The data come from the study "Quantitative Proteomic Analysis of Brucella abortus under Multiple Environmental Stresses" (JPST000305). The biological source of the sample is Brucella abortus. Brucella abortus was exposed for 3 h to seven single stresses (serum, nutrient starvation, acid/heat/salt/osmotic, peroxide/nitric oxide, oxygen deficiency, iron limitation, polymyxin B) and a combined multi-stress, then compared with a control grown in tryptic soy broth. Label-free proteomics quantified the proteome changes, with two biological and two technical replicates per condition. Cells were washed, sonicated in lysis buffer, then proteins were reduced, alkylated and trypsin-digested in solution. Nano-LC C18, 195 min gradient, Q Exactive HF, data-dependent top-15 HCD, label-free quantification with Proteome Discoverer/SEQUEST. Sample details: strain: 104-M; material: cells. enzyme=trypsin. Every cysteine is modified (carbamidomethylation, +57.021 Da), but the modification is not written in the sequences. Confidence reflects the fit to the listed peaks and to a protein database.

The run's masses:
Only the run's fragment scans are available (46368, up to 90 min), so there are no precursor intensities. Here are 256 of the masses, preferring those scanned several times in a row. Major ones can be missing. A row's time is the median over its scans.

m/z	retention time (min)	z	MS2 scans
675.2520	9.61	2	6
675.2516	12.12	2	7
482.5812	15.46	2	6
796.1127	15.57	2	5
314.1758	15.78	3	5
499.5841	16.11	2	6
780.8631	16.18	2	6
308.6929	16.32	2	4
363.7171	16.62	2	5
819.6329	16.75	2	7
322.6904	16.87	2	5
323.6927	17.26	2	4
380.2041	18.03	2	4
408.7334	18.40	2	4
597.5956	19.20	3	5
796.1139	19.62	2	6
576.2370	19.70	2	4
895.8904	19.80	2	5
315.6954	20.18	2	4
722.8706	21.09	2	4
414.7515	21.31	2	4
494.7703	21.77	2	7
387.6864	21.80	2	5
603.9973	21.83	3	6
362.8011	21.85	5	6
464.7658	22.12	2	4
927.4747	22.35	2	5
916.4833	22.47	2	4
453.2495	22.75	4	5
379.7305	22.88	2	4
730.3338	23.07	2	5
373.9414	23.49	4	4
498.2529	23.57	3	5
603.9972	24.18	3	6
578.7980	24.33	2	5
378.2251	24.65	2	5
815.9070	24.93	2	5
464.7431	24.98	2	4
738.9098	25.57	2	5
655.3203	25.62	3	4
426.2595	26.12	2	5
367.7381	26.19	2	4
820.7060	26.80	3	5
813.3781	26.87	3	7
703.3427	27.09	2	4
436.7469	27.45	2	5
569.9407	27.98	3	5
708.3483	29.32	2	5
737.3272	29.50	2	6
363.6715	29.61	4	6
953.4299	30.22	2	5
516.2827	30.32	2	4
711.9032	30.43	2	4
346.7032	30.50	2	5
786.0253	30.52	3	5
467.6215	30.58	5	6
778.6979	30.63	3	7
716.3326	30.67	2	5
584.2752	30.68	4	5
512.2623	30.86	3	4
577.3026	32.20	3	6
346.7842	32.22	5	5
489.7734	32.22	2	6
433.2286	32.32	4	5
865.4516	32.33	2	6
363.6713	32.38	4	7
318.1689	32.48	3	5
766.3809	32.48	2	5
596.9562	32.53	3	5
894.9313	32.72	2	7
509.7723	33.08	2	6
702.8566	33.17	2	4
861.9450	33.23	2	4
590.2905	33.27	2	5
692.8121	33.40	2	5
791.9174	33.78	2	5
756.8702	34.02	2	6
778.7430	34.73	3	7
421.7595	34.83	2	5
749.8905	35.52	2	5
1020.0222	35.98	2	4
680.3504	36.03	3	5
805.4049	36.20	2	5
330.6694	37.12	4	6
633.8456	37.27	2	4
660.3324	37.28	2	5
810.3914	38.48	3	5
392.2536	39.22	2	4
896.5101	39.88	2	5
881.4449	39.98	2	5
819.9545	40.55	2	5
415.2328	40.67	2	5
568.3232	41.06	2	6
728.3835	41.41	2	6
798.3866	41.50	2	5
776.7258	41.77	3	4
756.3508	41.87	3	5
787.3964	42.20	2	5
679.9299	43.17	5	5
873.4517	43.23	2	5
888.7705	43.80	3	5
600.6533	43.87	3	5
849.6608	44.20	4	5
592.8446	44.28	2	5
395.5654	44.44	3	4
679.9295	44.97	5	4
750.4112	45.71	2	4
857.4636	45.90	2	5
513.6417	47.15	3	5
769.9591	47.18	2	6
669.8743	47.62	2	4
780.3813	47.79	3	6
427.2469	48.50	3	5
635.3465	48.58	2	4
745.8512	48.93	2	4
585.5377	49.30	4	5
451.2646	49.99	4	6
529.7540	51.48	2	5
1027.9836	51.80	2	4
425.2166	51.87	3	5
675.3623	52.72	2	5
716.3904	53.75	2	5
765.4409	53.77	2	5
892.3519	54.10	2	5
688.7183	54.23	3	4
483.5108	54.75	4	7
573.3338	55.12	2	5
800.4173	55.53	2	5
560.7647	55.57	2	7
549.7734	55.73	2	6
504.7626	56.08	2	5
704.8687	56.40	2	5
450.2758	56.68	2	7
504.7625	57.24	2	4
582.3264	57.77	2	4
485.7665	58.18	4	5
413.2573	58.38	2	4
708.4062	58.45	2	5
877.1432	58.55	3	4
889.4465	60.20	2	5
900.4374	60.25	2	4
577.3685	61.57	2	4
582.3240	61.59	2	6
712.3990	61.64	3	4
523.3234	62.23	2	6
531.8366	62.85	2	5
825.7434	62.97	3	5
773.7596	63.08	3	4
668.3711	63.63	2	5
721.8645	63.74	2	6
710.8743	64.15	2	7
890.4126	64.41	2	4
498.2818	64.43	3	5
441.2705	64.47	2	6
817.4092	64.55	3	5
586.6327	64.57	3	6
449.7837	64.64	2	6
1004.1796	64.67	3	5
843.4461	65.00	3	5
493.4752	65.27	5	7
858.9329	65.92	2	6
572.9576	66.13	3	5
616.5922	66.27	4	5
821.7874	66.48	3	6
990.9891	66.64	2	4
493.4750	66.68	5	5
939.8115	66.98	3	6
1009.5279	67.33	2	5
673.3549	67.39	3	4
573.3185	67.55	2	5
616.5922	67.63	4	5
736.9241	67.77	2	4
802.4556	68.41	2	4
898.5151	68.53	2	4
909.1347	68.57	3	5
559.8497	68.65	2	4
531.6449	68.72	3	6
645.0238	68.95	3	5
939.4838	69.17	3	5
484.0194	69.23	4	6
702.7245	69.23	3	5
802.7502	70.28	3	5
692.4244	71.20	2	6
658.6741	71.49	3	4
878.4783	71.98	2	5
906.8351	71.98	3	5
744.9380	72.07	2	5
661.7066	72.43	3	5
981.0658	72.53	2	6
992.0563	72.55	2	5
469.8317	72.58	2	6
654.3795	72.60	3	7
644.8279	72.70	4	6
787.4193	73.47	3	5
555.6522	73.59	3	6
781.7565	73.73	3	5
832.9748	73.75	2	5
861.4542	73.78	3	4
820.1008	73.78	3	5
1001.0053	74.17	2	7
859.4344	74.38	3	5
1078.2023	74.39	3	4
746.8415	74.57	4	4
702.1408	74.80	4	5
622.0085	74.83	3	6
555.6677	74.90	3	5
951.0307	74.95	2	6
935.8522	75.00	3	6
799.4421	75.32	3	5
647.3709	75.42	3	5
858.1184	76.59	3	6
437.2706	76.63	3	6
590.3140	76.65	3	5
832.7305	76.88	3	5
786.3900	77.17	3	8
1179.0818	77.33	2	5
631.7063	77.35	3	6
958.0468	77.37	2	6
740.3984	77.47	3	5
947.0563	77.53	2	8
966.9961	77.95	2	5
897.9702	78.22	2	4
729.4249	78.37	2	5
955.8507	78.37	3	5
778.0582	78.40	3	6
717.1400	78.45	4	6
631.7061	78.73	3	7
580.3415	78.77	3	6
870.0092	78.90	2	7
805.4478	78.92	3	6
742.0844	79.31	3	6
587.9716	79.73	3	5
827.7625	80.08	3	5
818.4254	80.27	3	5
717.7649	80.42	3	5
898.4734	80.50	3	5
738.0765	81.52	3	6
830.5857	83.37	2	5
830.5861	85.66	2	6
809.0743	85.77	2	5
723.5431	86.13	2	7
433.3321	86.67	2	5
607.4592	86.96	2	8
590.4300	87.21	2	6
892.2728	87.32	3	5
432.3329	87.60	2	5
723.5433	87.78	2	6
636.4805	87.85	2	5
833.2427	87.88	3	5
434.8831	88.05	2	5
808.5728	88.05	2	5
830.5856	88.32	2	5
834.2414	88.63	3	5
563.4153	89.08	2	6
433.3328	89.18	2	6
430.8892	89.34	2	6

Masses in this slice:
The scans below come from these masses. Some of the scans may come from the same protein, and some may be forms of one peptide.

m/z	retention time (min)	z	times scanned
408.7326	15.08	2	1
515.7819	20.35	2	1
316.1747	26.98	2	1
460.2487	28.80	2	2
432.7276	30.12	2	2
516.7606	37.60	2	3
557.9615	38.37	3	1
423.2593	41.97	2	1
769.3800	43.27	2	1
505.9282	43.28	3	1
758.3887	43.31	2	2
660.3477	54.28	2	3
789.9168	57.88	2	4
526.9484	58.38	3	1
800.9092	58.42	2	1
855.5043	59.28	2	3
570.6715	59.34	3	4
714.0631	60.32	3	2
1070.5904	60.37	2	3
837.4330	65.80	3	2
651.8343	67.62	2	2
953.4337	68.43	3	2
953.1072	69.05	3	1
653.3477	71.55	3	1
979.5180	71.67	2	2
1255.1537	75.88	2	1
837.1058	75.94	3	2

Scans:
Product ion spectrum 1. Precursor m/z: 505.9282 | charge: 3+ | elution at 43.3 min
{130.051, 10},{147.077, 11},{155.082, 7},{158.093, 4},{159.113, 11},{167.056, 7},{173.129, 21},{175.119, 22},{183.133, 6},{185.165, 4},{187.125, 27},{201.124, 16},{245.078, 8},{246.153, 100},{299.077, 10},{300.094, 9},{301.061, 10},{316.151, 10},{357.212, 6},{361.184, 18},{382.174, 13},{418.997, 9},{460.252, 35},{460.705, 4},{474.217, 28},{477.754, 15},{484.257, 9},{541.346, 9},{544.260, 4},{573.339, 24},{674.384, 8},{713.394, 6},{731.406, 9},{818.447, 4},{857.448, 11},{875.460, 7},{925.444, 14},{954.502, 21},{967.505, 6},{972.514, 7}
Plausible peptides:
#1 VSLDEPGSGTIVDAR	99%
Protein: 31 kDa immunogenic protein (bcsP31, P0A3T3)
Peak annotations: 460.252 is y4 | 573.339 is y5 | 175.119 is y1 | 173.129 is int(SL-CO) | 954.502 is y10-H2O | 361.184 is y3 | 201.124 is int(SL) | 477.754 is y10-H2O++ | 159.113 is a2 | 857.448 is y9-H2O | 316.151 is int(SLD) | 731.406 is y7 | 674.384 is y6 | 245.078 is int(DE) | 875.460 is y9 | 155.082 is int(PG) | 972.514 is y10 | 713.394 is y7-H2O | 158.093 is y1-NH3 | 544.260 is b5

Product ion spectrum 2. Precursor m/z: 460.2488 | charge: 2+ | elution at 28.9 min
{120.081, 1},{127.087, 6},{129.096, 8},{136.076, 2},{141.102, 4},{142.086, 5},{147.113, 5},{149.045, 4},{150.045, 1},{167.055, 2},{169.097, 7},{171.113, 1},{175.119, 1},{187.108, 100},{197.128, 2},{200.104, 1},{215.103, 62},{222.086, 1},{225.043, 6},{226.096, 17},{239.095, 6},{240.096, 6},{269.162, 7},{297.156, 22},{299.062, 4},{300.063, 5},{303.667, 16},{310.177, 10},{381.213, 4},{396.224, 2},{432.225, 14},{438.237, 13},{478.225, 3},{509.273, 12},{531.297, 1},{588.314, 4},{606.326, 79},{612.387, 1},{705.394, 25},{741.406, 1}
Plausible peptides:
#1 DVVPAGAYK	99%
Protein: 31 kDa immunogenic protein (bcsP31, P0A3T3)
Peak annotations: 187.108 is a2 | 606.326 is y6 | 215.103 is b2 | 705.394 is y7 | 297.156 is int(PAGA) | 303.667 is y6++ | 438.237 is y4 | 509.273 is y5 | 310.177 is y2 | 169.097 is int(PA) | 147.113 is y1 | 381.213 is y3 | 141.102 is int(PA-CO) | 136.076 is imm(Y) | 197.128 is int(VP) | 200.104 is int(AGA)

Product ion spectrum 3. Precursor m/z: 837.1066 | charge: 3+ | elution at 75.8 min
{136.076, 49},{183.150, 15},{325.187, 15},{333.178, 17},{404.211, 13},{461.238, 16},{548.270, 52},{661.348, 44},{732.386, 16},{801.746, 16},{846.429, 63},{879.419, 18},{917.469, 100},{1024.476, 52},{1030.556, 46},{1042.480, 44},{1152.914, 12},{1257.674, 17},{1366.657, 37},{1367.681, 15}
Plausible peptides:
#1 IGTGGTAGTYYPIGGLIANAISGAGEK	99%
Protein: 31 kDa immunogenic protein (bcsP31, P0A3T3)
Peak annotations: 917.469 is y10 | 846.429 is y9 | 1024.476 is b11-H2O | 548.270 is y6 | 136.076 is imm(Y) | 1030.556 is y11 | 661.348 is y7 | 1042.480 is b11 | 1366.657 is b15 | 879.419 is b10 | 333.178 is y3 | 1257.674 is y14 | 461.238 is y5 | 732.386 is y8 | 325.187 is int(PIGG) | 404.211 is y4

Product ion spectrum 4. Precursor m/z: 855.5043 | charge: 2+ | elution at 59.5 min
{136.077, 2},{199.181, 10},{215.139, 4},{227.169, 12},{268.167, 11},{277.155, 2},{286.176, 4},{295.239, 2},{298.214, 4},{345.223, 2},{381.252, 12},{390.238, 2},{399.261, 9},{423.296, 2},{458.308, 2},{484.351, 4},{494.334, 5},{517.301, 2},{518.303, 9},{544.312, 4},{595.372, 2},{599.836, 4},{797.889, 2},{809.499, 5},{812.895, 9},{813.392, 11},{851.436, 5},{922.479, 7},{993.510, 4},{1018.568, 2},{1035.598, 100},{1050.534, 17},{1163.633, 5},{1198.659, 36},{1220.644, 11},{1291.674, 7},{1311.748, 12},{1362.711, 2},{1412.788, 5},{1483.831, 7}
Plausible peptides:
#1 LLATLYPETIHIVAR	99%
Protein: 31 kDa immunogenic protein (bcsP31, P0A3T3)
Peak annotations: 1035.598 is y9 | 1198.659 is y10 | 381.252 is b4-H2O | 1311.748 is y11 | 268.167 is int(LAT-H2O) | 199.181 is a2 | 399.261 is b4 | 518.303 is y9++ | 1483.831 is y13 | 1412.788 is y12 | 809.499 is y7 | 494.334 is b5-H2O | 286.176 is int(LAT) | 215.139 is int(TL) | 298.214 is b3 | 599.836 is y10++ | 595.372 is y5 | 458.308 is y4 | 277.155 is int(LY) | 136.077 is imm(Y) | 345.223 is y3 | 1018.568 is y9-NH3

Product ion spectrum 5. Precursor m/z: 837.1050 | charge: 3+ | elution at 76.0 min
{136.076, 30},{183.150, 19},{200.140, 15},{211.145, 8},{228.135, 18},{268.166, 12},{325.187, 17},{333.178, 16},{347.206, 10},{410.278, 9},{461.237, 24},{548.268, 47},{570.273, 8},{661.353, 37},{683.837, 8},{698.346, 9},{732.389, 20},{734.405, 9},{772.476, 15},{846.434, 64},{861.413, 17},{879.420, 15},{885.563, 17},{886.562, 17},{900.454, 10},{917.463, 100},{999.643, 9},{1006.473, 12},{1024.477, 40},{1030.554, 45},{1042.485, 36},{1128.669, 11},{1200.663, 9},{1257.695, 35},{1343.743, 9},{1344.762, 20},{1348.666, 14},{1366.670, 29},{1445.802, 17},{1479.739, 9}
The same precursor as scan 3 and at about the same time. Shared peaks include scan 3's y5, y6, y7, y8, y9, y10, y11 and y14.
Plausible peptides:
#1 IGTGGTAGTYYPIGGLIANAISGAGEK	99%
Protein: 31 kDa immunogenic protein (bcsP31, P0A3T3)
Peak annotations: 917.463 is y10 | 846.434 is y9 | 548.268 is y6 | 1030.554 is y11 | 1024.477 is b11-H2O | 661.353 is y7 | 1042.485 is b11 | 1257.695 is y14 | 136.076 is imm(Y) | 1366.670 is b15 | 461.237 is y5 | 732.389 is y8 | 183.150 is int(PI-CO) | 228.135 is int(IGG) | 861.413 is b10-H2O | 325.187 is int(PIGG) | 333.178 is y3 | 879.420 is b10 | 1348.666 is b15-H2O | 268.166 is int(PIG) | 900.454 is y10-NH3 | 698.346 is b9-H2O | 1200.663 is y13 | 734.405 is y16++ | 1479.739 is b16 | 211.145 is int(PI)

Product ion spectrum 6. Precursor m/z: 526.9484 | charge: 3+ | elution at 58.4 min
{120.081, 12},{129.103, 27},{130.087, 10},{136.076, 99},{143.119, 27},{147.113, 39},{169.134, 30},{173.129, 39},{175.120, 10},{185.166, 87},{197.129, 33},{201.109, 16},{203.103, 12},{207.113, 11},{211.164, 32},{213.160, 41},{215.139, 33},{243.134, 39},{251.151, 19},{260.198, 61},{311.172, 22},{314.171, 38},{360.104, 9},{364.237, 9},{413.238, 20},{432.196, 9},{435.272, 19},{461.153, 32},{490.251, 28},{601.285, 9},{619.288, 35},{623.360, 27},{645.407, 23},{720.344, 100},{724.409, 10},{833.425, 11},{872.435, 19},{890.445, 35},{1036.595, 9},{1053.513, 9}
Plausible peptides:
#1 IVLEAYGLTEDDIK	99%
Protein: 31 kDa immunogenic protein (bcsP31, P0A3T3)
Peak annotations: 720.344 is y6 | 136.076 is imm(Y) | 185.166 is a2 | 260.198 is y2 | 213.160 is b2 | 147.113 is y1 | 243.134 is int(LE) | 314.171 is int(LEA) | 890.445 is y8 | 619.288 is y5 | 197.129 is int(LT-H2O) | 215.139 is int(LT) | 461.153 is int(TEDD) | 490.251 is y4 | 129.103 is y1-H2O | 413.238 is int(VLEA) | 872.435 is y8-H2O | 833.425 is y7 | 130.087 is y1-NH3 | 601.285 is y5-H2O | 360.104 is int(EDD) | 1053.513 is y9
Looks chimeric with: LHIAPIVGAPVNVVTPLTHR [z=4] - 175.120 is y1 | 251.151 is b2 | 364.237 is b3 | 435.272 is b4 | 623.360 is y5 | 645.407 is b6 | 724.409 is y6 | 1036.595 is y9

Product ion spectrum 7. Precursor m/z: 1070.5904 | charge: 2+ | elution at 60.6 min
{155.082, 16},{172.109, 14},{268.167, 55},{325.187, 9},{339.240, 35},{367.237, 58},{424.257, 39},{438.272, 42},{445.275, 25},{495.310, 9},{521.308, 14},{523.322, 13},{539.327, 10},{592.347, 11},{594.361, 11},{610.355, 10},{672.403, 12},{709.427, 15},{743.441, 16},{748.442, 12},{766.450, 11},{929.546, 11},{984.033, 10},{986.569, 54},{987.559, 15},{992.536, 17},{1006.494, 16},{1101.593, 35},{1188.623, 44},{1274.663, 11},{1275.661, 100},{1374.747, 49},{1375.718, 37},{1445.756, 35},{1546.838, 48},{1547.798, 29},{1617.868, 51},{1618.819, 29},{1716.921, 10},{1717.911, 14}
Plausible peptides:
#1 GVPGLVATAVSSN[Deamidated]GSVANINAIK	98%
Protein: 31 kDa immunogenic protein (bcsP31, P0A3T3)
Peak annotations: 1275.661 is y13 | 367.237 is int(VPGL) | 268.167 is int(PGL) | 986.569 is y10 | 1617.868 is y17 | 1374.747 is y14 | 1546.838 is y16 | 1188.623 is y12 | 438.272 is int(PGLVA) | 424.257 is b5 | 1445.756 is y15 | 1101.593 is y11 | 445.275 is y4 | 992.536 is y21++ | 155.082 is int(PG) | 743.441 is y7 | 1717.911 is y18 isotope | 523.322 is b6 | 672.403 is y6 | 748.442 is b9-H2O | 766.450 is b9 | 929.546 is y9 | 594.361 is b7 | 984.033 is y21-NH3++ | 1716.921 is y18

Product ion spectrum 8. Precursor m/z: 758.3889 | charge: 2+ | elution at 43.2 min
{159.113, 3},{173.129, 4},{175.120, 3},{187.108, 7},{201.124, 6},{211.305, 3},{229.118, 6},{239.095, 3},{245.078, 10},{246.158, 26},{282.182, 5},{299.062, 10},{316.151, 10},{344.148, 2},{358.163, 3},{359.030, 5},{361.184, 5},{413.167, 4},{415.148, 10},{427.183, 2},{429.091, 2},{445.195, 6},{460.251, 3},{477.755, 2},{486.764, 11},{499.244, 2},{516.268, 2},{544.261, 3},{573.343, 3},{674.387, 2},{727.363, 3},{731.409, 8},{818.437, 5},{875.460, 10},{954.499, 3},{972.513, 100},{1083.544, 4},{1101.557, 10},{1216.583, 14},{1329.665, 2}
Same neutral mass as scan 1, in a different charge state and at about the same time. Shared peaks include that scan's y1, y3, y4, y5, y6, y7, y9 and y10.
Plausible peptides:
#1 VSLDEPGSGTIVDAR	99%
Protein: 31 kDa immunogenic protein (bcsP31, P0A3T3)
Peak annotations: 972.513 is y10 | 246.158 is y2 | 1216.583 is y12 | 486.764 is y10++ | 875.460 is y9 | 1101.557 is y11 | 316.151 is int(SLD) | 245.078 is int(DE) | 731.409 is y7 | 187.108 is b2 | 229.118 is int(LD) | 445.195 is int(SLDE) | 201.124 is int(SL) | 361.184 is y3 | 282.182 is b3-H2O | 818.437 is y8 | 173.129 is int(SL-CO) | 1083.544 is y11-H2O | 460.251 is y4 | 954.499 is y10-H2O | 159.113 is a2 | 573.343 is y5 | 358.163 is int(LDE) | 175.120 is y1 | 544.261 is b5 | 674.387 is y6 | 477.755 is y10-H2O++ | 1329.665 is y13 | 516.268 is a5

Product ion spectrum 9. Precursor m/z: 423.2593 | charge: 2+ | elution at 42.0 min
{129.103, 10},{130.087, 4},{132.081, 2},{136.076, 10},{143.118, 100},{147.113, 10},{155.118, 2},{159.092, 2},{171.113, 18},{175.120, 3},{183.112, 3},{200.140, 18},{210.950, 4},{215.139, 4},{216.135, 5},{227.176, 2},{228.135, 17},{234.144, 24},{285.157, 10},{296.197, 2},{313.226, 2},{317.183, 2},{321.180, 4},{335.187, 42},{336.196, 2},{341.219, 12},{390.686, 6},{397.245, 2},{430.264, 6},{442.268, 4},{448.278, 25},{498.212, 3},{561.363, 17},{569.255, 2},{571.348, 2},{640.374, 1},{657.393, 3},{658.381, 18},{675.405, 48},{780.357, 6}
Plausible peptides:
#1 GLNLLTSK	90%
Peak annotations: 143.118 is a2 | 675.405 is y6 | 448.278 is y4 | 234.144 is y2 | 171.113 is b2 | 200.140 is int(LN-CO) | 658.381 is y6-NH3 | 561.363 is y5 | 228.135 is int(LN) | 341.219 is int(LNL) | 285.157 is b3 | 129.103 is y1-H2O | 147.113 is y1 | 430.264 is y4-H2O | 216.135 is y2-H2O | 130.087 is y1-NH3 | 442.268 is int(NLLT) | 215.139 is int(LT) | 657.393 is y6-H2O | 317.183 is y3-H2O | 227.176 is int(LL)

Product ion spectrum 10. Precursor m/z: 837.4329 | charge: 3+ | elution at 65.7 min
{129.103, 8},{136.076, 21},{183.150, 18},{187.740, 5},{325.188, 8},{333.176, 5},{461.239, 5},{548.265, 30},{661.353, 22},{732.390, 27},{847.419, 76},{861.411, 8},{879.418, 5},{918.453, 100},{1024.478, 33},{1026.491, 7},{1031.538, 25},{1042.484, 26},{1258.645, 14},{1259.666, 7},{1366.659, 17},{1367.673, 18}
Against scan 3, the neutral mass is about 0.98 Da heavier. Shared peaks include scan 3's b10, b11, b15, y3, y5, y6, y7 and y8. Shifted by that mass: that scan's y9 to 847.419, y10 to 918.453, y11 to 1031.538, y14 to 1258.645.
Plausible peptides:
#1 IGTGGTAGTYYPIGGLIAN[Deamidated]AISGAGEK	90%
Protein: 31 kDa immunogenic protein (bcsP31, P0A3T3)
Peak annotations: 918.453 is y10 | 847.419 is y9 | 1024.478 is b11-H2O | 548.265 is y6 | 732.390 is y8 | 1042.484 is b11 | 1031.538 is y11 | 661.353 is y7 | 136.076 is imm(Y) | 1367.673 is b15 isotope | 1366.659 is b15 | 1258.645 is y14 | 861.411 is b10-H2O | 325.188 is int(PIGG) | 129.103 is y1-H2O | 879.418 is b10 | 333.176 is y3 | 461.239 is y5

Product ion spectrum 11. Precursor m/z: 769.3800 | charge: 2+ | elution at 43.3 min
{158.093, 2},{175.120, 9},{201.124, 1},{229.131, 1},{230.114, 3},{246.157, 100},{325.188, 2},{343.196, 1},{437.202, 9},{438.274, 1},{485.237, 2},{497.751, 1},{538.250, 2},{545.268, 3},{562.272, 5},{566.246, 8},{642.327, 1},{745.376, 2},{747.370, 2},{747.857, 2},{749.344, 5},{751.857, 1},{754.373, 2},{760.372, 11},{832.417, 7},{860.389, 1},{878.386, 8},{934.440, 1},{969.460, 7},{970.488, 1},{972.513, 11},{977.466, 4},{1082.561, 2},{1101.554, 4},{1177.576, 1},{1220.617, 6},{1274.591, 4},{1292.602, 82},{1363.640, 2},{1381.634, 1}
Plausible peptides:
#1 VSLDEPGSGTIVDAR, carrying a sodium ion in place of a proton (+21.982 Da) at an undetermined site	35%
Protein: 31 kDa immunogenic protein (bcsP31, P0A3T3), if the peptide is right
Peak annotations: 246.157 is y2 | 1292.602 is b13 | 760.372 is precursor-H2O++ | 972.513 is y10 | 437.202 is b4 | 175.120 is y1 | 566.246 is b5 | 1274.591 is b13-H2O | 1101.554 is y11 | 538.250 is a5 | 158.093 is y1-NH3 | 1363.640 is b14 | 1177.576 is b12 | 229.131 is y2-NH3 | 201.124 is int(SL)

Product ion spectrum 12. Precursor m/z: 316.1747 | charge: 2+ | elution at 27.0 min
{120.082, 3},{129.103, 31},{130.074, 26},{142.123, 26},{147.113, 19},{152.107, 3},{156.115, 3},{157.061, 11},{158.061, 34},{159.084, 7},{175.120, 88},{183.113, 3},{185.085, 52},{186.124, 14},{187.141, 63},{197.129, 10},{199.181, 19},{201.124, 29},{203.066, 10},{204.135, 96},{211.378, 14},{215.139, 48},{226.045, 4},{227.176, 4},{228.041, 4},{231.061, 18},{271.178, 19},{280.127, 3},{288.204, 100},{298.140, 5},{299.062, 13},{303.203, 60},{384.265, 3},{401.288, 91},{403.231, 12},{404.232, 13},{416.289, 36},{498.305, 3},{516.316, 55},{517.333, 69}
Plausible peptides:
#1 DGAAIGK	55%
Protein: Probable 2' cyclic ADP-D-ribose synthase TcpB (btp1, Q2YPC4), if the peptide is right
Peak annotations: 204.135 is y2 | 516.316 is y6 | 129.103 is y1-H2O | 147.113 is y1 | 186.124 is y2-H2O

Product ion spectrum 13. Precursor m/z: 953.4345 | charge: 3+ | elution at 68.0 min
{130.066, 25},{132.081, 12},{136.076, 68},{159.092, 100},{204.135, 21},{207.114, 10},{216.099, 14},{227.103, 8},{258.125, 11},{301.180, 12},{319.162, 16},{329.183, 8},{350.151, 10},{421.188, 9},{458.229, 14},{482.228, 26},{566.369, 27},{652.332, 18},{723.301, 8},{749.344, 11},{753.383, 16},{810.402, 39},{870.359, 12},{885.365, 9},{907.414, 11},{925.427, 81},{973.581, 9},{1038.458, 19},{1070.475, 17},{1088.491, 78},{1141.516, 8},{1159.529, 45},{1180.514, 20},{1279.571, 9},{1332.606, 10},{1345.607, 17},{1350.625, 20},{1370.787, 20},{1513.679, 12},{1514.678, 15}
Plausible peptides:
#1 SGALESGFTQSDVAYWAYN[Deamidated]GTGLYDGK	99%
Protein: 31 kDa immunogenic protein (bcsP31, P0A3T3)
Peak annotations: 159.092 is imm(W) | 925.427 is y9 | 1088.491 is y10 | 136.076 is imm(Y) | 1159.529 is y11 | 810.402 is y8 | 482.228 is y4 | 204.135 is y2 | 1180.514 is b12 | 1350.625 is b14 | 652.332 is y6 | 1070.475 is y10-H2O | 1345.607 is y12 | 319.162 is y3 | 753.383 is y7 | 1514.678 is b15 isotope | 216.099 is b3 | 458.229 is b5 | 1513.679 is b15 | 258.125 is int(WA) | 749.344 is b8 | 907.414 is y9-H2O | 1332.606 is b14-H2O | 350.151 is int(YW) | 1279.571 is b13 | 421.188 is int(AYW) | 1141.516 is y11-H2O | 329.183 is b4

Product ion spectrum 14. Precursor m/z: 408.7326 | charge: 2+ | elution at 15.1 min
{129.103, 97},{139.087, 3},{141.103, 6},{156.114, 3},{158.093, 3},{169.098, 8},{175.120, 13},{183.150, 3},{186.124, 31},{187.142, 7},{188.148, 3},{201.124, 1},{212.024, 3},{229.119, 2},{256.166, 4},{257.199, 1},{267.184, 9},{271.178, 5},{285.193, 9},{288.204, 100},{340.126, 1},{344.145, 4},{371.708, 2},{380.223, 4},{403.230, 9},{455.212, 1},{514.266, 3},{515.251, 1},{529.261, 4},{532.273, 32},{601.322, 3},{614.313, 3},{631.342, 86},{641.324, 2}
Plausible peptides:
#1 GKVEDLR	99%
Protein: 31 kDa immunogenic protein (bcsP31, P0A3T3)
Peak annotations: 288.204 is y2 | 631.342 is y5 | 532.273 is y4 | 186.124 is b2 | 175.120 is y1 | 403.230 is y3 | 285.193 is b3 | 267.184 is b3-H2O | 169.098 is b2-NH3 | 271.178 is y2-NH3 | 380.223 is y6++ | 529.261 is b5 | 344.145 is int(VED) | 158.093 is y1-NH3 | 514.266 is y4-H2O | 614.313 is y5-NH3 | 371.708 is y6-NH3++ | 229.119 is int(VE) | 257.199 is a3 | 201.124 is int(VE-CO) | 515.251 is y4-NH3

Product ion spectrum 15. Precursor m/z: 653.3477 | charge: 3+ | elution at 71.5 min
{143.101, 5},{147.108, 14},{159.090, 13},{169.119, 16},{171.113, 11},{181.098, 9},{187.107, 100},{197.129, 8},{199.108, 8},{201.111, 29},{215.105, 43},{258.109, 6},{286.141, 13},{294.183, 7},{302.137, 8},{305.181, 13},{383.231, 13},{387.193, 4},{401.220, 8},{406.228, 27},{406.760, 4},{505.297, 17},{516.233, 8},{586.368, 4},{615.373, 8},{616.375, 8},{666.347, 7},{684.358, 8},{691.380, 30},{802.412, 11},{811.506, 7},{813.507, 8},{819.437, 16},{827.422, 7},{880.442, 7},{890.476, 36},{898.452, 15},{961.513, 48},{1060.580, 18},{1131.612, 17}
Plausible peptides:
#1 DVAETPTLAVAAQWVTSAK	99%
Protein: 31 kDa immunogenic protein (bcsP31, P0A3T3)
Peak annotations: 187.107 is a2 | 961.513 is y9 | 215.105 is b2 | 890.476 is y8 | 691.380 is y6 | 406.228 is y4 | 1060.580 is y10 | 1131.612 is y11 | 505.297 is y5 | 819.437 is y7 | 898.452 is b9 | 286.141 is b3 | 159.090 is imm(W) | 305.181 is y3 | 383.231 is int(PTLA) | 171.113 is int(VA) | 802.412 is y7-NH3 | 181.098 is int(TP-H2O) | 516.233 is b5 | 302.137 is int(AET) | 199.108 is int(TP) | 401.220 is y7-H2O++ | 880.442 is b9-H2O | 827.422 is b8

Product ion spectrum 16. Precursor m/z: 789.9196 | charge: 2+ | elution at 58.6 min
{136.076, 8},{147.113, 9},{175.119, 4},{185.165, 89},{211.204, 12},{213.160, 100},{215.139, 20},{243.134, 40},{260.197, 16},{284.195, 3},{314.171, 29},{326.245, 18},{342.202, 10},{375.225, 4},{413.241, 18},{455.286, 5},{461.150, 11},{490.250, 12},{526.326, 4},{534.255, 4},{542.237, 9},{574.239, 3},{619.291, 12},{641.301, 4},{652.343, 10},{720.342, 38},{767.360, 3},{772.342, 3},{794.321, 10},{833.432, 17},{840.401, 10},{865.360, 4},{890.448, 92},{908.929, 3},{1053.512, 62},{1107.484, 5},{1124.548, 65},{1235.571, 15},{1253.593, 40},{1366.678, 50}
Same neutral mass as scan 6, at another charge and at about the same time. The peaks in common include scan 6's y1, y2, y4, y5, y6, y7, y8 and y9.
Plausible peptides:
#1 IVLEAYGLTEDDIK	99%
Protein: 31 kDa immunogenic protein (bcsP31, P0A3T3)
Peak annotations: 213.160 is b2 | 890.448 is y8 | 185.165 is a2 | 1124.548 is y10 | 1053.512 is y9 | 1366.678 is y12 | 1253.593 is y11 | 243.134 is int(LE) | 720.342 is y6 | 314.171 is int(LEA) | 215.139 is int(LT) | 326.245 is b3 | 413.241 is int(VLEA) | 833.432 is y7 | 260.197 is y2 | 1235.571 is y11-H2O | 490.250 is y4 | 619.291 is y5 | 461.150 is int(TEDD) | 342.202 is int(VLE) | 147.113 is y1 | 136.076 is imm(Y) | 455.286 is b4 | 375.225 is y3 | 526.326 is b5

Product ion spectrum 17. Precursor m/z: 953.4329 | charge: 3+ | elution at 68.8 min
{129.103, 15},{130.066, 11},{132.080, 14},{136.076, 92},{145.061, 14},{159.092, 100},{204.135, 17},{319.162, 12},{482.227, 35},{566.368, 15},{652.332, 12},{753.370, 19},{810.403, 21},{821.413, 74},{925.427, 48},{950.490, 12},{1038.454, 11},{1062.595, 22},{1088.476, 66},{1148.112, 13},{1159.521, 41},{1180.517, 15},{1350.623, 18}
The same precursor as scan 13. Recurring here: scan 13's b14, y2, y3, y4, y6, y8, y9 and y11.
Plausible peptides:
#1 SGALESGFTQSDVAYWAYN[Deamidated]GTGLYDGK	90%
Protein: 31 kDa immunogenic protein (bcsP31, P0A3T3)
Peak annotations: 159.092 is imm(W) | 136.076 is imm(Y) | 925.427 is y9 | 1159.521 is y11 | 482.227 is y4 | 810.403 is y8 | 1350.623 is b14 | 204.135 is y2 | 1180.517 is b12 | 129.103 is y1-H2O | 145.061 is b2 | 319.162 is y3 | 652.332 is y6

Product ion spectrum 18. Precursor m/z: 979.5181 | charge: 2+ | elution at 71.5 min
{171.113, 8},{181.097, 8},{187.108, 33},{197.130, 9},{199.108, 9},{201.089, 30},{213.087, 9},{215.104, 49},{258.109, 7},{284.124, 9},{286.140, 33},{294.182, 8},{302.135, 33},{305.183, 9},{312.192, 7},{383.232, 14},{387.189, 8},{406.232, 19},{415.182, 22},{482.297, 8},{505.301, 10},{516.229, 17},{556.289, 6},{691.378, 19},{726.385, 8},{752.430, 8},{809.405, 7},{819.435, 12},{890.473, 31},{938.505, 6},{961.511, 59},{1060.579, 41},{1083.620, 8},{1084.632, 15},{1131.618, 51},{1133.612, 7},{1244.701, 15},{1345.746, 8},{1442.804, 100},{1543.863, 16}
The same neutral mass as scan 15, in a different charge state and at about the same time. The peaks in common include that scan's y4, y5, y6, y7, y8, y9, y10 and y11.
Plausible peptides:
#1 DVAETPTLAVAAQWVTSAK	99%
Protein: 31 kDa immunogenic protein (bcsP31, P0A3T3)
Peak annotations: 1442.804 is y14 | 961.511 is y9 | 1131.618 is y11 | 215.104 is b2 | 1060.579 is y10 | 286.140 is b3 | 187.108 is a2 | 302.135 is int(AET) | 890.473 is y8 | 415.182 is b4 | 406.232 is y4 | 691.378 is y6 | 516.229 is b5 | 1543.863 is y15 | 1244.701 is y12 | 819.435 is y7 | 505.301 is y5 | 305.183 is y3 | 199.108 is int(TP) | 284.124 is int(AET-H2O) | 294.182 is int(PTL-H2O) | 181.097 is int(TP-H2O) | 482.297 is int(PTLAV) | 171.113 is int(VA) | 1345.746 is y13 | 387.189 is a4 | 312.192 is int(PTL) | 809.405 is b8-H2O

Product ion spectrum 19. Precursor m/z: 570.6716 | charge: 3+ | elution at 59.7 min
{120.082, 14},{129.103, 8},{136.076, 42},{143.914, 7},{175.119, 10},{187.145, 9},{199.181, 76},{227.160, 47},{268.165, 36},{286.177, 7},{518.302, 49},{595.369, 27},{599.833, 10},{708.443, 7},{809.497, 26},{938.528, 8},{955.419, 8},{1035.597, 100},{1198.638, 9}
Same neutral mass as scan 4, at another charge and at about the same time. Shared peaks include scan 4's y5, y7, y9, y9++ and y10++.
Plausible peptides:
#1 LLATLYPETIHIVAR	99%
Protein: 31 kDa immunogenic protein (bcsP31, P0A3T3)
Peak annotations: 1035.597 is y9 | 199.181 is a2 | 518.302 is y9++ | 136.076 is imm(Y) | 268.165 is int(LAT-H2O) | 595.369 is y5 | 809.497 is y7 | 599.833 is y10++ | 175.119 is y1 | 708.443 is y6 | 286.177 is int(LAT)

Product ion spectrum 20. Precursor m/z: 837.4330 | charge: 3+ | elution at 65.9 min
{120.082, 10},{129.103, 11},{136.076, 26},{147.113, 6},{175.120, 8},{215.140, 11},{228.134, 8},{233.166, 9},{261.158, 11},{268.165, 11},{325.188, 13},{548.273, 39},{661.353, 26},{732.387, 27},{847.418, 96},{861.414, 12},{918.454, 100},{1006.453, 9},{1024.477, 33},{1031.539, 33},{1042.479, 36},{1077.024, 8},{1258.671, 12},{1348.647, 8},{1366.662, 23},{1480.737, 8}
The same precursor as scan 10 and at about the same time. Recurring here: that scan's b15, y6, y7, y8, y9, y10, y11 and y14.
Plausible peptides:
#1 IGTGGTAGTYYPIGGLIAN[Deamidated]AISGAGEK	90%
Protein: 31 kDa immunogenic protein (bcsP31, P0A3T3)
Peak annotations: 918.454 is y10 | 847.418 is y9 | 548.273 is y6 | 1042.479 is b11 | 1024.477 is b11-H2O | 1031.539 is y11 | 732.387 is y8 | 136.076 is imm(Y) | 661.353 is y7 | 1366.662 is b15 | 325.188 is int(PIGG) | 861.414 is b10-H2O | 1258.671 is y14 | 268.165 is int(PIG) | 129.103 is y1-H2O | 1348.647 is b15-H2O | 228.134 is int(IGG) | 147.113 is y1

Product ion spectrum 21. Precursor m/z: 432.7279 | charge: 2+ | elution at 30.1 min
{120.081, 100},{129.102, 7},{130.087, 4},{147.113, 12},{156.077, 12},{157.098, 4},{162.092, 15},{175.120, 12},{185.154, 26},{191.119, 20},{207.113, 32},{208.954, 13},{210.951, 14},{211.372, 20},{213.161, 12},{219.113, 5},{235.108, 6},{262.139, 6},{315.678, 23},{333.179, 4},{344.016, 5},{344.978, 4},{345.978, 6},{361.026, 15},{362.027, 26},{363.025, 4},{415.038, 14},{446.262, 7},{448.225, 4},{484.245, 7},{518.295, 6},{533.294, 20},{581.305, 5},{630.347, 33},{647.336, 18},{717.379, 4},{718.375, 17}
Plausible peptides:
#1 FSPSLADK	99%
Protein: Probable 2' cyclic ADP-D-ribose synthase TcpB (btp1, Q2YPC4)
Peak annotations: 120.081 is imm(F) | 630.347 is y6 | 207.113 is a2 | 315.678 is y6++ | 533.294 is y5 | 147.113 is y1 | 129.102 is y1-H2O | 484.245 is int(PSLAD) | 446.262 is y4 | 262.139 is y2 | 235.108 is b2 | 717.379 is y7 | 333.179 is y3 | 130.087 is y1-NH3

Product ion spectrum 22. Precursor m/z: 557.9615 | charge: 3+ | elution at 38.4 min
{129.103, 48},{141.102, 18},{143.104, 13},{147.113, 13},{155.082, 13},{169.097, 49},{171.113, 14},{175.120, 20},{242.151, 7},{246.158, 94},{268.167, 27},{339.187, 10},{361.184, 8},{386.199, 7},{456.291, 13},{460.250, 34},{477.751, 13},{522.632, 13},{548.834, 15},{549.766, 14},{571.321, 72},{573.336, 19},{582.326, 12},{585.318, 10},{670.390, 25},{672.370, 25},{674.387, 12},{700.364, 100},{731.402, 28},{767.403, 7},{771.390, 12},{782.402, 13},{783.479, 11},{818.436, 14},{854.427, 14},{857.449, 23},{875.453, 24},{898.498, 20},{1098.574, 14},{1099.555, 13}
Compared with scan 8, the neutral mass is about 156.10 Da heavier. Shared peaks include that scan's y2, y3, y4, y5, y6, y7, y8 and y9. Shifted by that mass: that scan's b5 to 700.364 (b6 here).
Plausible peptides:
#1 RVSLDEPGSGTIVDAR	99%
Protein: 31 kDa immunogenic protein (bcsP31, P0A3T3)
Peak annotations: 700.364 is b6 | 246.158 is y2 | 571.321 is b5 | 460.250 is y4 | 731.402 is y7 | 672.370 is a6 | 875.453 is y9 | 857.449 is y9-H2O | 175.120 is y1 | 573.336 is y5 | 854.427 is b8 | 818.436 is y8 | 155.082 is int(PG) | 1099.555 is b11 | 456.291 is b4 | 477.751 is y10-H2O++ | 674.387 is y6 | 361.184 is y3

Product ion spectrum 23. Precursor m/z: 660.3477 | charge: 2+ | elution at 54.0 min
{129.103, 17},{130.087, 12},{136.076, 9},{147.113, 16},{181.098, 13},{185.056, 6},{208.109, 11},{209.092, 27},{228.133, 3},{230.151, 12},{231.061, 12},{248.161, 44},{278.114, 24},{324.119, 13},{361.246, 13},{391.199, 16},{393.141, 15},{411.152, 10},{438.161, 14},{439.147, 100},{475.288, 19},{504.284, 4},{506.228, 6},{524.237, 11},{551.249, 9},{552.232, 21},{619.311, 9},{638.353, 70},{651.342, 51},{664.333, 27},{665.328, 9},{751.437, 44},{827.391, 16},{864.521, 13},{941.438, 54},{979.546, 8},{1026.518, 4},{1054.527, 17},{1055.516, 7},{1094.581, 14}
Plausible peptides:
#1 QPDDLIYNITK	99%
Protein: 31 kDa immunogenic protein (bcsP31, P0A3T3)
Peak annotations: 439.147 is b4-NH3 | 638.353 is y5 | 941.438 is b8-H2O | 651.342 is precursor-H2O++ | 751.437 is y6 | 248.161 is y2 | 664.333 is b6-H2O | 209.092 is b2-NH3 | 278.114 is int(YN) | 552.232 is b5-NH3 | 475.288 is y4 | 129.103 is y1-H2O | 1054.527 is b9-H2O | 147.113 is y1 | 827.391 is b7-H2O | 391.199 is int(IYN) | 438.161 is b4-H2O | 1094.581 is y9 | 864.521 is y7 | 361.246 is y3 | 324.119 is b3-NH3 | 230.151 is y2-H2O | 130.087 is y1-NH3 | 231.061 is int(DD) | 208.109 is b2-H2O | 136.076 is imm(Y) | 551.249 is b5-H2O | 979.546 is y8 | 1055.516 is b9-NH3 | 504.284 is int(LIYN) | 228.133 is int(NI)

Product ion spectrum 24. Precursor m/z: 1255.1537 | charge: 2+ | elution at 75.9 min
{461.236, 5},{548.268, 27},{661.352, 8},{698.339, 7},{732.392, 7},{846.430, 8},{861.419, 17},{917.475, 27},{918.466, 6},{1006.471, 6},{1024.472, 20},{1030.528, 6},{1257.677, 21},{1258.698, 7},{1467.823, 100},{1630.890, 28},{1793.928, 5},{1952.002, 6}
Same neutral mass as scan 5, in a different charge state and at about the same time. The peaks in common include scan 5's y5, y6, y7, y8, y9, y10 and y14.
Plausible peptides:
#1 IGTGGTAGTYYPIGGLIANAISGAGEK	90%
Protein: 31 kDa immunogenic protein (bcsP31, P0A3T3)
Peak annotations: 1467.823 is y16 | 1630.890 is y17 | 548.268 is y6 | 917.475 is y10 | 1257.677 is y14 | 1024.472 is b11-H2O | 861.419 is b10-H2O | 846.430 is y9 | 661.352 is y7 | 732.392 is y8 | 698.339 is b9-H2O | 1952.002 is y20 | 1793.928 is y18 | 461.236 is y5

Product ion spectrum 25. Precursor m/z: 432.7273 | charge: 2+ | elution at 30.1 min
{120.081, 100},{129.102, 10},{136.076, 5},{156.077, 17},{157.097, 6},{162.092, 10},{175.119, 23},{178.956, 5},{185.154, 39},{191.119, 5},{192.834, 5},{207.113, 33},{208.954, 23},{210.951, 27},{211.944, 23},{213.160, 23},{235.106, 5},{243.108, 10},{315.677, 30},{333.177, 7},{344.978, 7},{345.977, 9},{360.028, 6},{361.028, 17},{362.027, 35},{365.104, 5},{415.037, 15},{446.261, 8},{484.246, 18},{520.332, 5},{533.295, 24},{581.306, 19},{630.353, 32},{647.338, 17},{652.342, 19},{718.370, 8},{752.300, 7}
Same precursor as scan 21 and at about the same time. Shared peaks include scan 21's b2, y3, y4, y5, y6 and y6++.
Plausible peptides:
#1 FSPSLADK	98%
Protein: Probable 2' cyclic ADP-D-ribose synthase TcpB (btp1, Q2YPC4)
Peak annotations: 120.081 is imm(F) | 207.113 is a2 | 630.353 is y6 | 315.677 is y6++ | 533.295 is y5 | 129.102 is y1-H2O | 446.261 is y4 | 333.177 is y3 | 235.106 is b2

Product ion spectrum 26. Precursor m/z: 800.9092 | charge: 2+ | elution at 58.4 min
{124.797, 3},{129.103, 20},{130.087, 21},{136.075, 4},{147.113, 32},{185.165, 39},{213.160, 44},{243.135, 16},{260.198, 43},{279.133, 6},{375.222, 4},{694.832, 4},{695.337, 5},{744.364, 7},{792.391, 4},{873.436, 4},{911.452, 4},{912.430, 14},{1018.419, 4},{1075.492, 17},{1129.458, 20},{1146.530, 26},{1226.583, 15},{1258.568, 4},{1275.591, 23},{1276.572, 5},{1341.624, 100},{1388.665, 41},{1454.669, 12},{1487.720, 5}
Relative to scan 16, this peptide measures about 21.98 Da heavier. Shared peaks include scan 16's b2, y1, y2 and y3. Moved by the same mass: that scan's y8 to 912.430, y9 to 1075.492, y10 to 1146.530, y11 to 1275.591, y12 to 1388.665.
Plausible peptides:
#1 IVLEAYGLTEDDIK, carrying a sodium ion in place of a proton (+21.982 Da) at an undetermined site	90%
Protein: 31 kDa immunogenic protein (bcsP31, P0A3T3)
Peak annotations: 1341.624 is b12 | 213.160 is b2 | 260.198 is y2 | 1388.665 is y12 | 185.165 is a2 | 147.113 is y1 | 1146.530 is y10 | 1275.591 is y11 | 130.087 is y1-NH3 | 129.103 is y1-H2O | 1075.492 is y9 | 243.135 is int(LE) | 1226.583 is b11 | 912.430 is y8 | 744.364 is y13++ | 695.337 is y12++ isotope | 1487.720 is y13 | 1258.568 is y11-NH3 | 375.222 is y3 | 694.832 is y12++ | 136.075 is imm(Y) | 792.391 is precursor-NH3++

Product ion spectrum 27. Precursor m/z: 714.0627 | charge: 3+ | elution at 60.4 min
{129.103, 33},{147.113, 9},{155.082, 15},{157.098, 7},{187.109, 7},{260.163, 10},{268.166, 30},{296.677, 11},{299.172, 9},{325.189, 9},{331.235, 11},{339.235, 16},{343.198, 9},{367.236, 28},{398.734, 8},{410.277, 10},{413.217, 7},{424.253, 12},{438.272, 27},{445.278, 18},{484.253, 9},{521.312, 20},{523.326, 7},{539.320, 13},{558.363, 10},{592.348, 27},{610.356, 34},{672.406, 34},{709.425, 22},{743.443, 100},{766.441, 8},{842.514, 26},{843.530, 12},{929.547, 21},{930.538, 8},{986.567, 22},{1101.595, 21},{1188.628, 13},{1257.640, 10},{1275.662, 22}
Same neutral mass as scan 7, in a different charge state and at about the same time. The peaks in common include scan 7's y4, y6, y7, y9, y10, y11, y12 and y13.
Plausible peptides:
#1 GVPGLVATAVSSN[Deamidated]GSVANINAIK	98%
Protein: 31 kDa immunogenic protein (bcsP31, P0A3T3)
Peak annotations: 743.443 is y7 | 672.406 is y6 | 129.103 is a2 | 268.166 is int(PGL) | 367.236 is int(VPGL) | 438.272 is int(PGLVA) | 842.514 is y8 | 986.567 is y10 | 1275.662 is y13 | 929.547 is y9 | 1101.595 is y11 | 445.278 is y4 | 155.082 is int(PG) | 1188.628 is y12 | 539.320 is int(PGLVAT) | 424.253 is b5 | 331.235 is y3 | 558.363 is y5 | 1257.640 is y13-H2O | 343.198 is int(VATA) | 147.113 is y1 | 299.172 is int(ANI) | 413.217 is int(ANIN) | 187.109 is int(VS) | 157.098 is b2 | 523.326 is b6

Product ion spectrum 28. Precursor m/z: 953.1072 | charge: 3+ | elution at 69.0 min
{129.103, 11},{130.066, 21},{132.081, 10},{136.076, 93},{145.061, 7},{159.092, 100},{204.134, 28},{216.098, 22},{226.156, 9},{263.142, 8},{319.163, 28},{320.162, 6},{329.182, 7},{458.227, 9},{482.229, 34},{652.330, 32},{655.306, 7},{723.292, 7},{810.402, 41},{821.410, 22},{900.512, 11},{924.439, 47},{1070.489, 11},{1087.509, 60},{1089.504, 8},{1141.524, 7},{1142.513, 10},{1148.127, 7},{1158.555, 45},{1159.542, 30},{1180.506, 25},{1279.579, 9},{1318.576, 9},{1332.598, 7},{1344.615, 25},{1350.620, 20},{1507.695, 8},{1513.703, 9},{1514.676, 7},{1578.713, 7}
Compared with scan 17, the neutral mass is about 0.98 Da lighter. Shared peaks include scan 17's b2, b12, b14, y2, y3, y4, y6 and y8. Moved by the same mass: that scan's y9 to 924.439, y11 to 1158.555.
Plausible peptides:
#1 SGALESGFTQSDVAYWAYNGTGLYDGK	99%
Protein: 31 kDa immunogenic protein (bcsP31, P0A3T3)
Peak annotations: 159.092 is imm(W) | 136.076 is imm(Y) | 1087.509 is y10 | 924.439 is y9 | 1158.555 is y11 | 810.402 is y8 | 482.229 is y4 | 652.330 is y6 | 319.163 is y3 | 204.134 is y2 | 1344.615 is y12 | 1180.506 is b12 | 216.098 is b3 | 1350.620 is b14 | 129.103 is y1-H2O | 1070.489 is y10-NH3 | 1513.703 is b15 | 1279.579 is b13 | 458.227 is b5 | 1507.695 is y13 | 1578.713 is y14 | 329.182 is b4 | 1332.598 is b14-H2O | 145.061 is b2 | 1141.524 is y11-NH3

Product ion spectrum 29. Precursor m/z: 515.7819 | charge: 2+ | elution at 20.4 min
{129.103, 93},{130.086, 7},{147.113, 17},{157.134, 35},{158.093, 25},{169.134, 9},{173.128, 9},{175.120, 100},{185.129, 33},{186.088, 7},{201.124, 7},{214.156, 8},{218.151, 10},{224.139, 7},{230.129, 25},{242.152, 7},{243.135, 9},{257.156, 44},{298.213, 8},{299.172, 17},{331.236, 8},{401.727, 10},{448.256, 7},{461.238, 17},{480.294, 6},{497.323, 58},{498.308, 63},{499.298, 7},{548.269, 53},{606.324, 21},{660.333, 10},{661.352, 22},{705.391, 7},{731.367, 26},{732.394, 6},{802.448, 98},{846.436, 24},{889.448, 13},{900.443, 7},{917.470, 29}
Compared with scan 24, this peptide measures about 1478.74 Da lighter. Recurring here: that scan's y5, y6, y7, y8, y9 and y10.
Plausible peptides:
#1 IANAISGAGEK	99%
Protein: 31 kDa immunogenic protein (bcsP31, P0A3T3)
Peak annotations: 129.103 is y1-H2O | 548.269 is y6 | 157.134 is a2 | 185.129 is b2 | 917.470 is y10 | 846.436 is y9 | 661.352 is y7 | 299.172 is b3 | 147.113 is y1 | 461.238 is y5 | 130.086 is y1-NH3 | 186.088 is int(GAG) | 900.443 is y10-NH3 | 732.394 is y8

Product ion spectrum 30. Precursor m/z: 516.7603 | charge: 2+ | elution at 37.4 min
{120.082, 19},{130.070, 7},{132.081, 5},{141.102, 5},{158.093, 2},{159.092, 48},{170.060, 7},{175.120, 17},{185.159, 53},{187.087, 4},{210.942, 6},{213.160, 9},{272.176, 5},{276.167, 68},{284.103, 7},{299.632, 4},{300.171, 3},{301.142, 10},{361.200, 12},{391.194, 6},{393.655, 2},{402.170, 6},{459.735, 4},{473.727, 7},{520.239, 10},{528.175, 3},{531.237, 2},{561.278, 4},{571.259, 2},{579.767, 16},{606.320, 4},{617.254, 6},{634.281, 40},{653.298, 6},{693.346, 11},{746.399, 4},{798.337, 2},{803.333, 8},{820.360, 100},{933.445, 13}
Plausible peptides:
#1 VLWNEDTR	99%
Protein: 31 kDa immunogenic protein (bcsP31, P0A3T3)
Peak annotations: 820.360 is y6 | 276.167 is y2 | 159.092 is imm(W) | 634.281 is y5 | 175.120 is y1 | 933.445 is y7 | 520.239 is y4 | 213.160 is b2 | 803.333 is y6-NH3 | 617.254 is y5-NH3 | 391.194 is y3 | 402.170 is y6-NH3++ | 272.176 is int(LW-CO) | 300.171 is int(LW) | 158.093 is y1-NH3

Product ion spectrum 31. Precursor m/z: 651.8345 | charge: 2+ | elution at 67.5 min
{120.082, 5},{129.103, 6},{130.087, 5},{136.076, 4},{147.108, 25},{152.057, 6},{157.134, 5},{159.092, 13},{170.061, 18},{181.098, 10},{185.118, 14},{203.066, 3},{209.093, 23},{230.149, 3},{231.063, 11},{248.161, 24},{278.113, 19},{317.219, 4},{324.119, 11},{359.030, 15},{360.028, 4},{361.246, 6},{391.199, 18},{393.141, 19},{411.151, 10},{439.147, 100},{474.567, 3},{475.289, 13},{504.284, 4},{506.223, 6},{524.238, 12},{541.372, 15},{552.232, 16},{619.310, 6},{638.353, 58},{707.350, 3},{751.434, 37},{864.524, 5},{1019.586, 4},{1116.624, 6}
Against scan 23, this peptide measures about 17.03 Da lighter. Shared peaks include that scan's y2, y3, y4, y5, y6 and y7.
Plausible peptides:
#1 [Gln->pyro-Glu]-QPDDLIYNITK	99%
Protein: 31 kDa immunogenic protein (bcsP31, P0A3T3)
Peak annotations: 439.147 is b4 | 638.353 is y5 | 751.434 is y6 | 248.161 is y2 | 209.093 is b2 | 278.113 is int(YN) | 391.199 is int(IYN) | 552.232 is b5 | 475.289 is y4 | 524.238 is a5 | 231.063 is int(DD) | 324.119 is b3 | 411.151 is a4 | 181.098 is a2 | 361.246 is y3 | 129.103 is y1-H2O | 130.087 is y1-NH3 | 864.524 is y7 | 504.284 is int(LIYN) | 136.076 is imm(Y) | 203.066 is int(DD-CO) | 230.149 is y2-H2O

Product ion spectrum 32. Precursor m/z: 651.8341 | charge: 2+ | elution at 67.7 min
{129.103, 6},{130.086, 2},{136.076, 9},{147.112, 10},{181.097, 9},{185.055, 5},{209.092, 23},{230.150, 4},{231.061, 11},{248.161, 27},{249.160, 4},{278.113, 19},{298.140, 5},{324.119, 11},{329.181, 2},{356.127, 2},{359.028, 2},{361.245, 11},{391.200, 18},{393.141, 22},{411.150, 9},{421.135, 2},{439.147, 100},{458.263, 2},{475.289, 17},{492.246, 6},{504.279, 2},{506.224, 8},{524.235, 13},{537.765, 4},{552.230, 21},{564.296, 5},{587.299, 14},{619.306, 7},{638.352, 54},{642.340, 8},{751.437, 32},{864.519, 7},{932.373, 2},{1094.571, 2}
The same precursor as scan 31 and at about the same time. Recurring here: that scan's b4, b5, y2, y3, y4, y5, y6 and y7.
Plausible peptides:
#1 [Gln->pyro-Glu]-QPDDLIYNITK	99%
Protein: 31 kDa immunogenic protein (bcsP31, P0A3T3)
Peak annotations: 439.147 is b4 | 638.352 is y5 | 751.437 is y6 | 248.161 is y2 | 209.092 is b2 | 552.230 is b5 | 278.113 is int(YN) | 391.200 is int(IYN) | 475.289 is y4 | 524.235 is a5 | 324.119 is b3 | 361.245 is y3 | 231.061 is int(DD) | 147.112 is y1 | 181.097 is a2 | 411.150 is a4 | 136.076 is imm(Y) | 864.519 is y7 | 129.103 is y1-H2O | 492.246 is int(YNIT) | 230.150 is y2-H2O | 130.086 is y1-NH3 | 504.279 is int(LIYN) | 458.263 is y4-NH3 | 1094.571 is y9 | 421.135 is b4-H2O | 329.181 is int(NIT)

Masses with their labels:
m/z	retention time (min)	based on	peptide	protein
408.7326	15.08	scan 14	GKVEDLR	bcsP31
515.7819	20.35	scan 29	IANAISGAGEK	bcsP31
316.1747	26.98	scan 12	DGAAIGK (uncertain)	btp1, if the peptide is right
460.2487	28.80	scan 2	DVVPAGAYK	bcsP31
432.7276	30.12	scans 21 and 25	FSPSLADK	btp1
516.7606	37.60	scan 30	VLWNEDTR	bcsP31
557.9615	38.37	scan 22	RVSLDEPGSGTIVDAR	bcsP31
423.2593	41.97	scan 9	GLNLLTSK	-
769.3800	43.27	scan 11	VSLDEPGSGTIVDAR with a sodium ion in place of a proton (+21.982 Da); the site is not settled (only a guess)	bcsP31, if the peptide is right
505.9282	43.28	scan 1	VSLDEPGSGTIVDAR	bcsP31
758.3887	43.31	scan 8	VSLDEPGSGTIVDAR	bcsP31
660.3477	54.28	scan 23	QPDDLIYNITK	bcsP31
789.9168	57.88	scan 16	IVLEAYGLTEDDIK	bcsP31
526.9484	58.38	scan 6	IVLEAYGLTEDDIK	bcsP31
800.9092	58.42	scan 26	IVLEAYGLTEDDIK plus a sodium ion in place of a proton (+21.982 Da), site not determined	bcsP31
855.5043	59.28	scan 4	LLATLYPETIHIVAR	bcsP31
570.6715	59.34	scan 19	LLATLYPETIHIVAR	bcsP31
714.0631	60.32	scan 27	GVPGLVATAVSSN[Deamidated]GSVANINAIK	bcsP31
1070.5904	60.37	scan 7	GVPGLVATAVSSN[Deamidated]GSVANINAIK	bcsP31
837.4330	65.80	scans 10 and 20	IGTGGTAGTYYPIGGLIAN[Deamidated]AISGAGEK	bcsP31
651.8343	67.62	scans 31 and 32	[Gln->pyro-Glu]-QPDDLIYNITK	bcsP31
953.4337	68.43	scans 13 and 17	SGALESGFTQSDVAYWAYN[Deamidated]GTGLYDGK	bcsP31
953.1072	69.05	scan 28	SGALESGFTQSDVAYWAYNGTGLYDGK	bcsP31
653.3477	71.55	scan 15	DVAETPTLAVAAQWVTSAK	bcsP31
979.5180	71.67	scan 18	DVAETPTLAVAAQWVTSAK	bcsP31
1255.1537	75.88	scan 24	IGTGGTAGTYYPIGGLIANAISGAGEK	bcsP31
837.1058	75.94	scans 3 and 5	IGTGGTAGTYYPIGGLIANAISGAGEK	bcsP31

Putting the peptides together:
- Scans 1, 2, 3, 4, 5, 6, 7, 8, 10, 13, 14, 15, 16, 17, 18, 19, 20, 22, 23, 24, 26, 27, 28, 29, 30, 31 and 32: 13 peptides of 31 kDa immunogenic protein (bcsP31, P0A3T3). These scans cover residues 36-134, 149-178 and 242-288 of its 329 residues. Scan 11 may belong here too.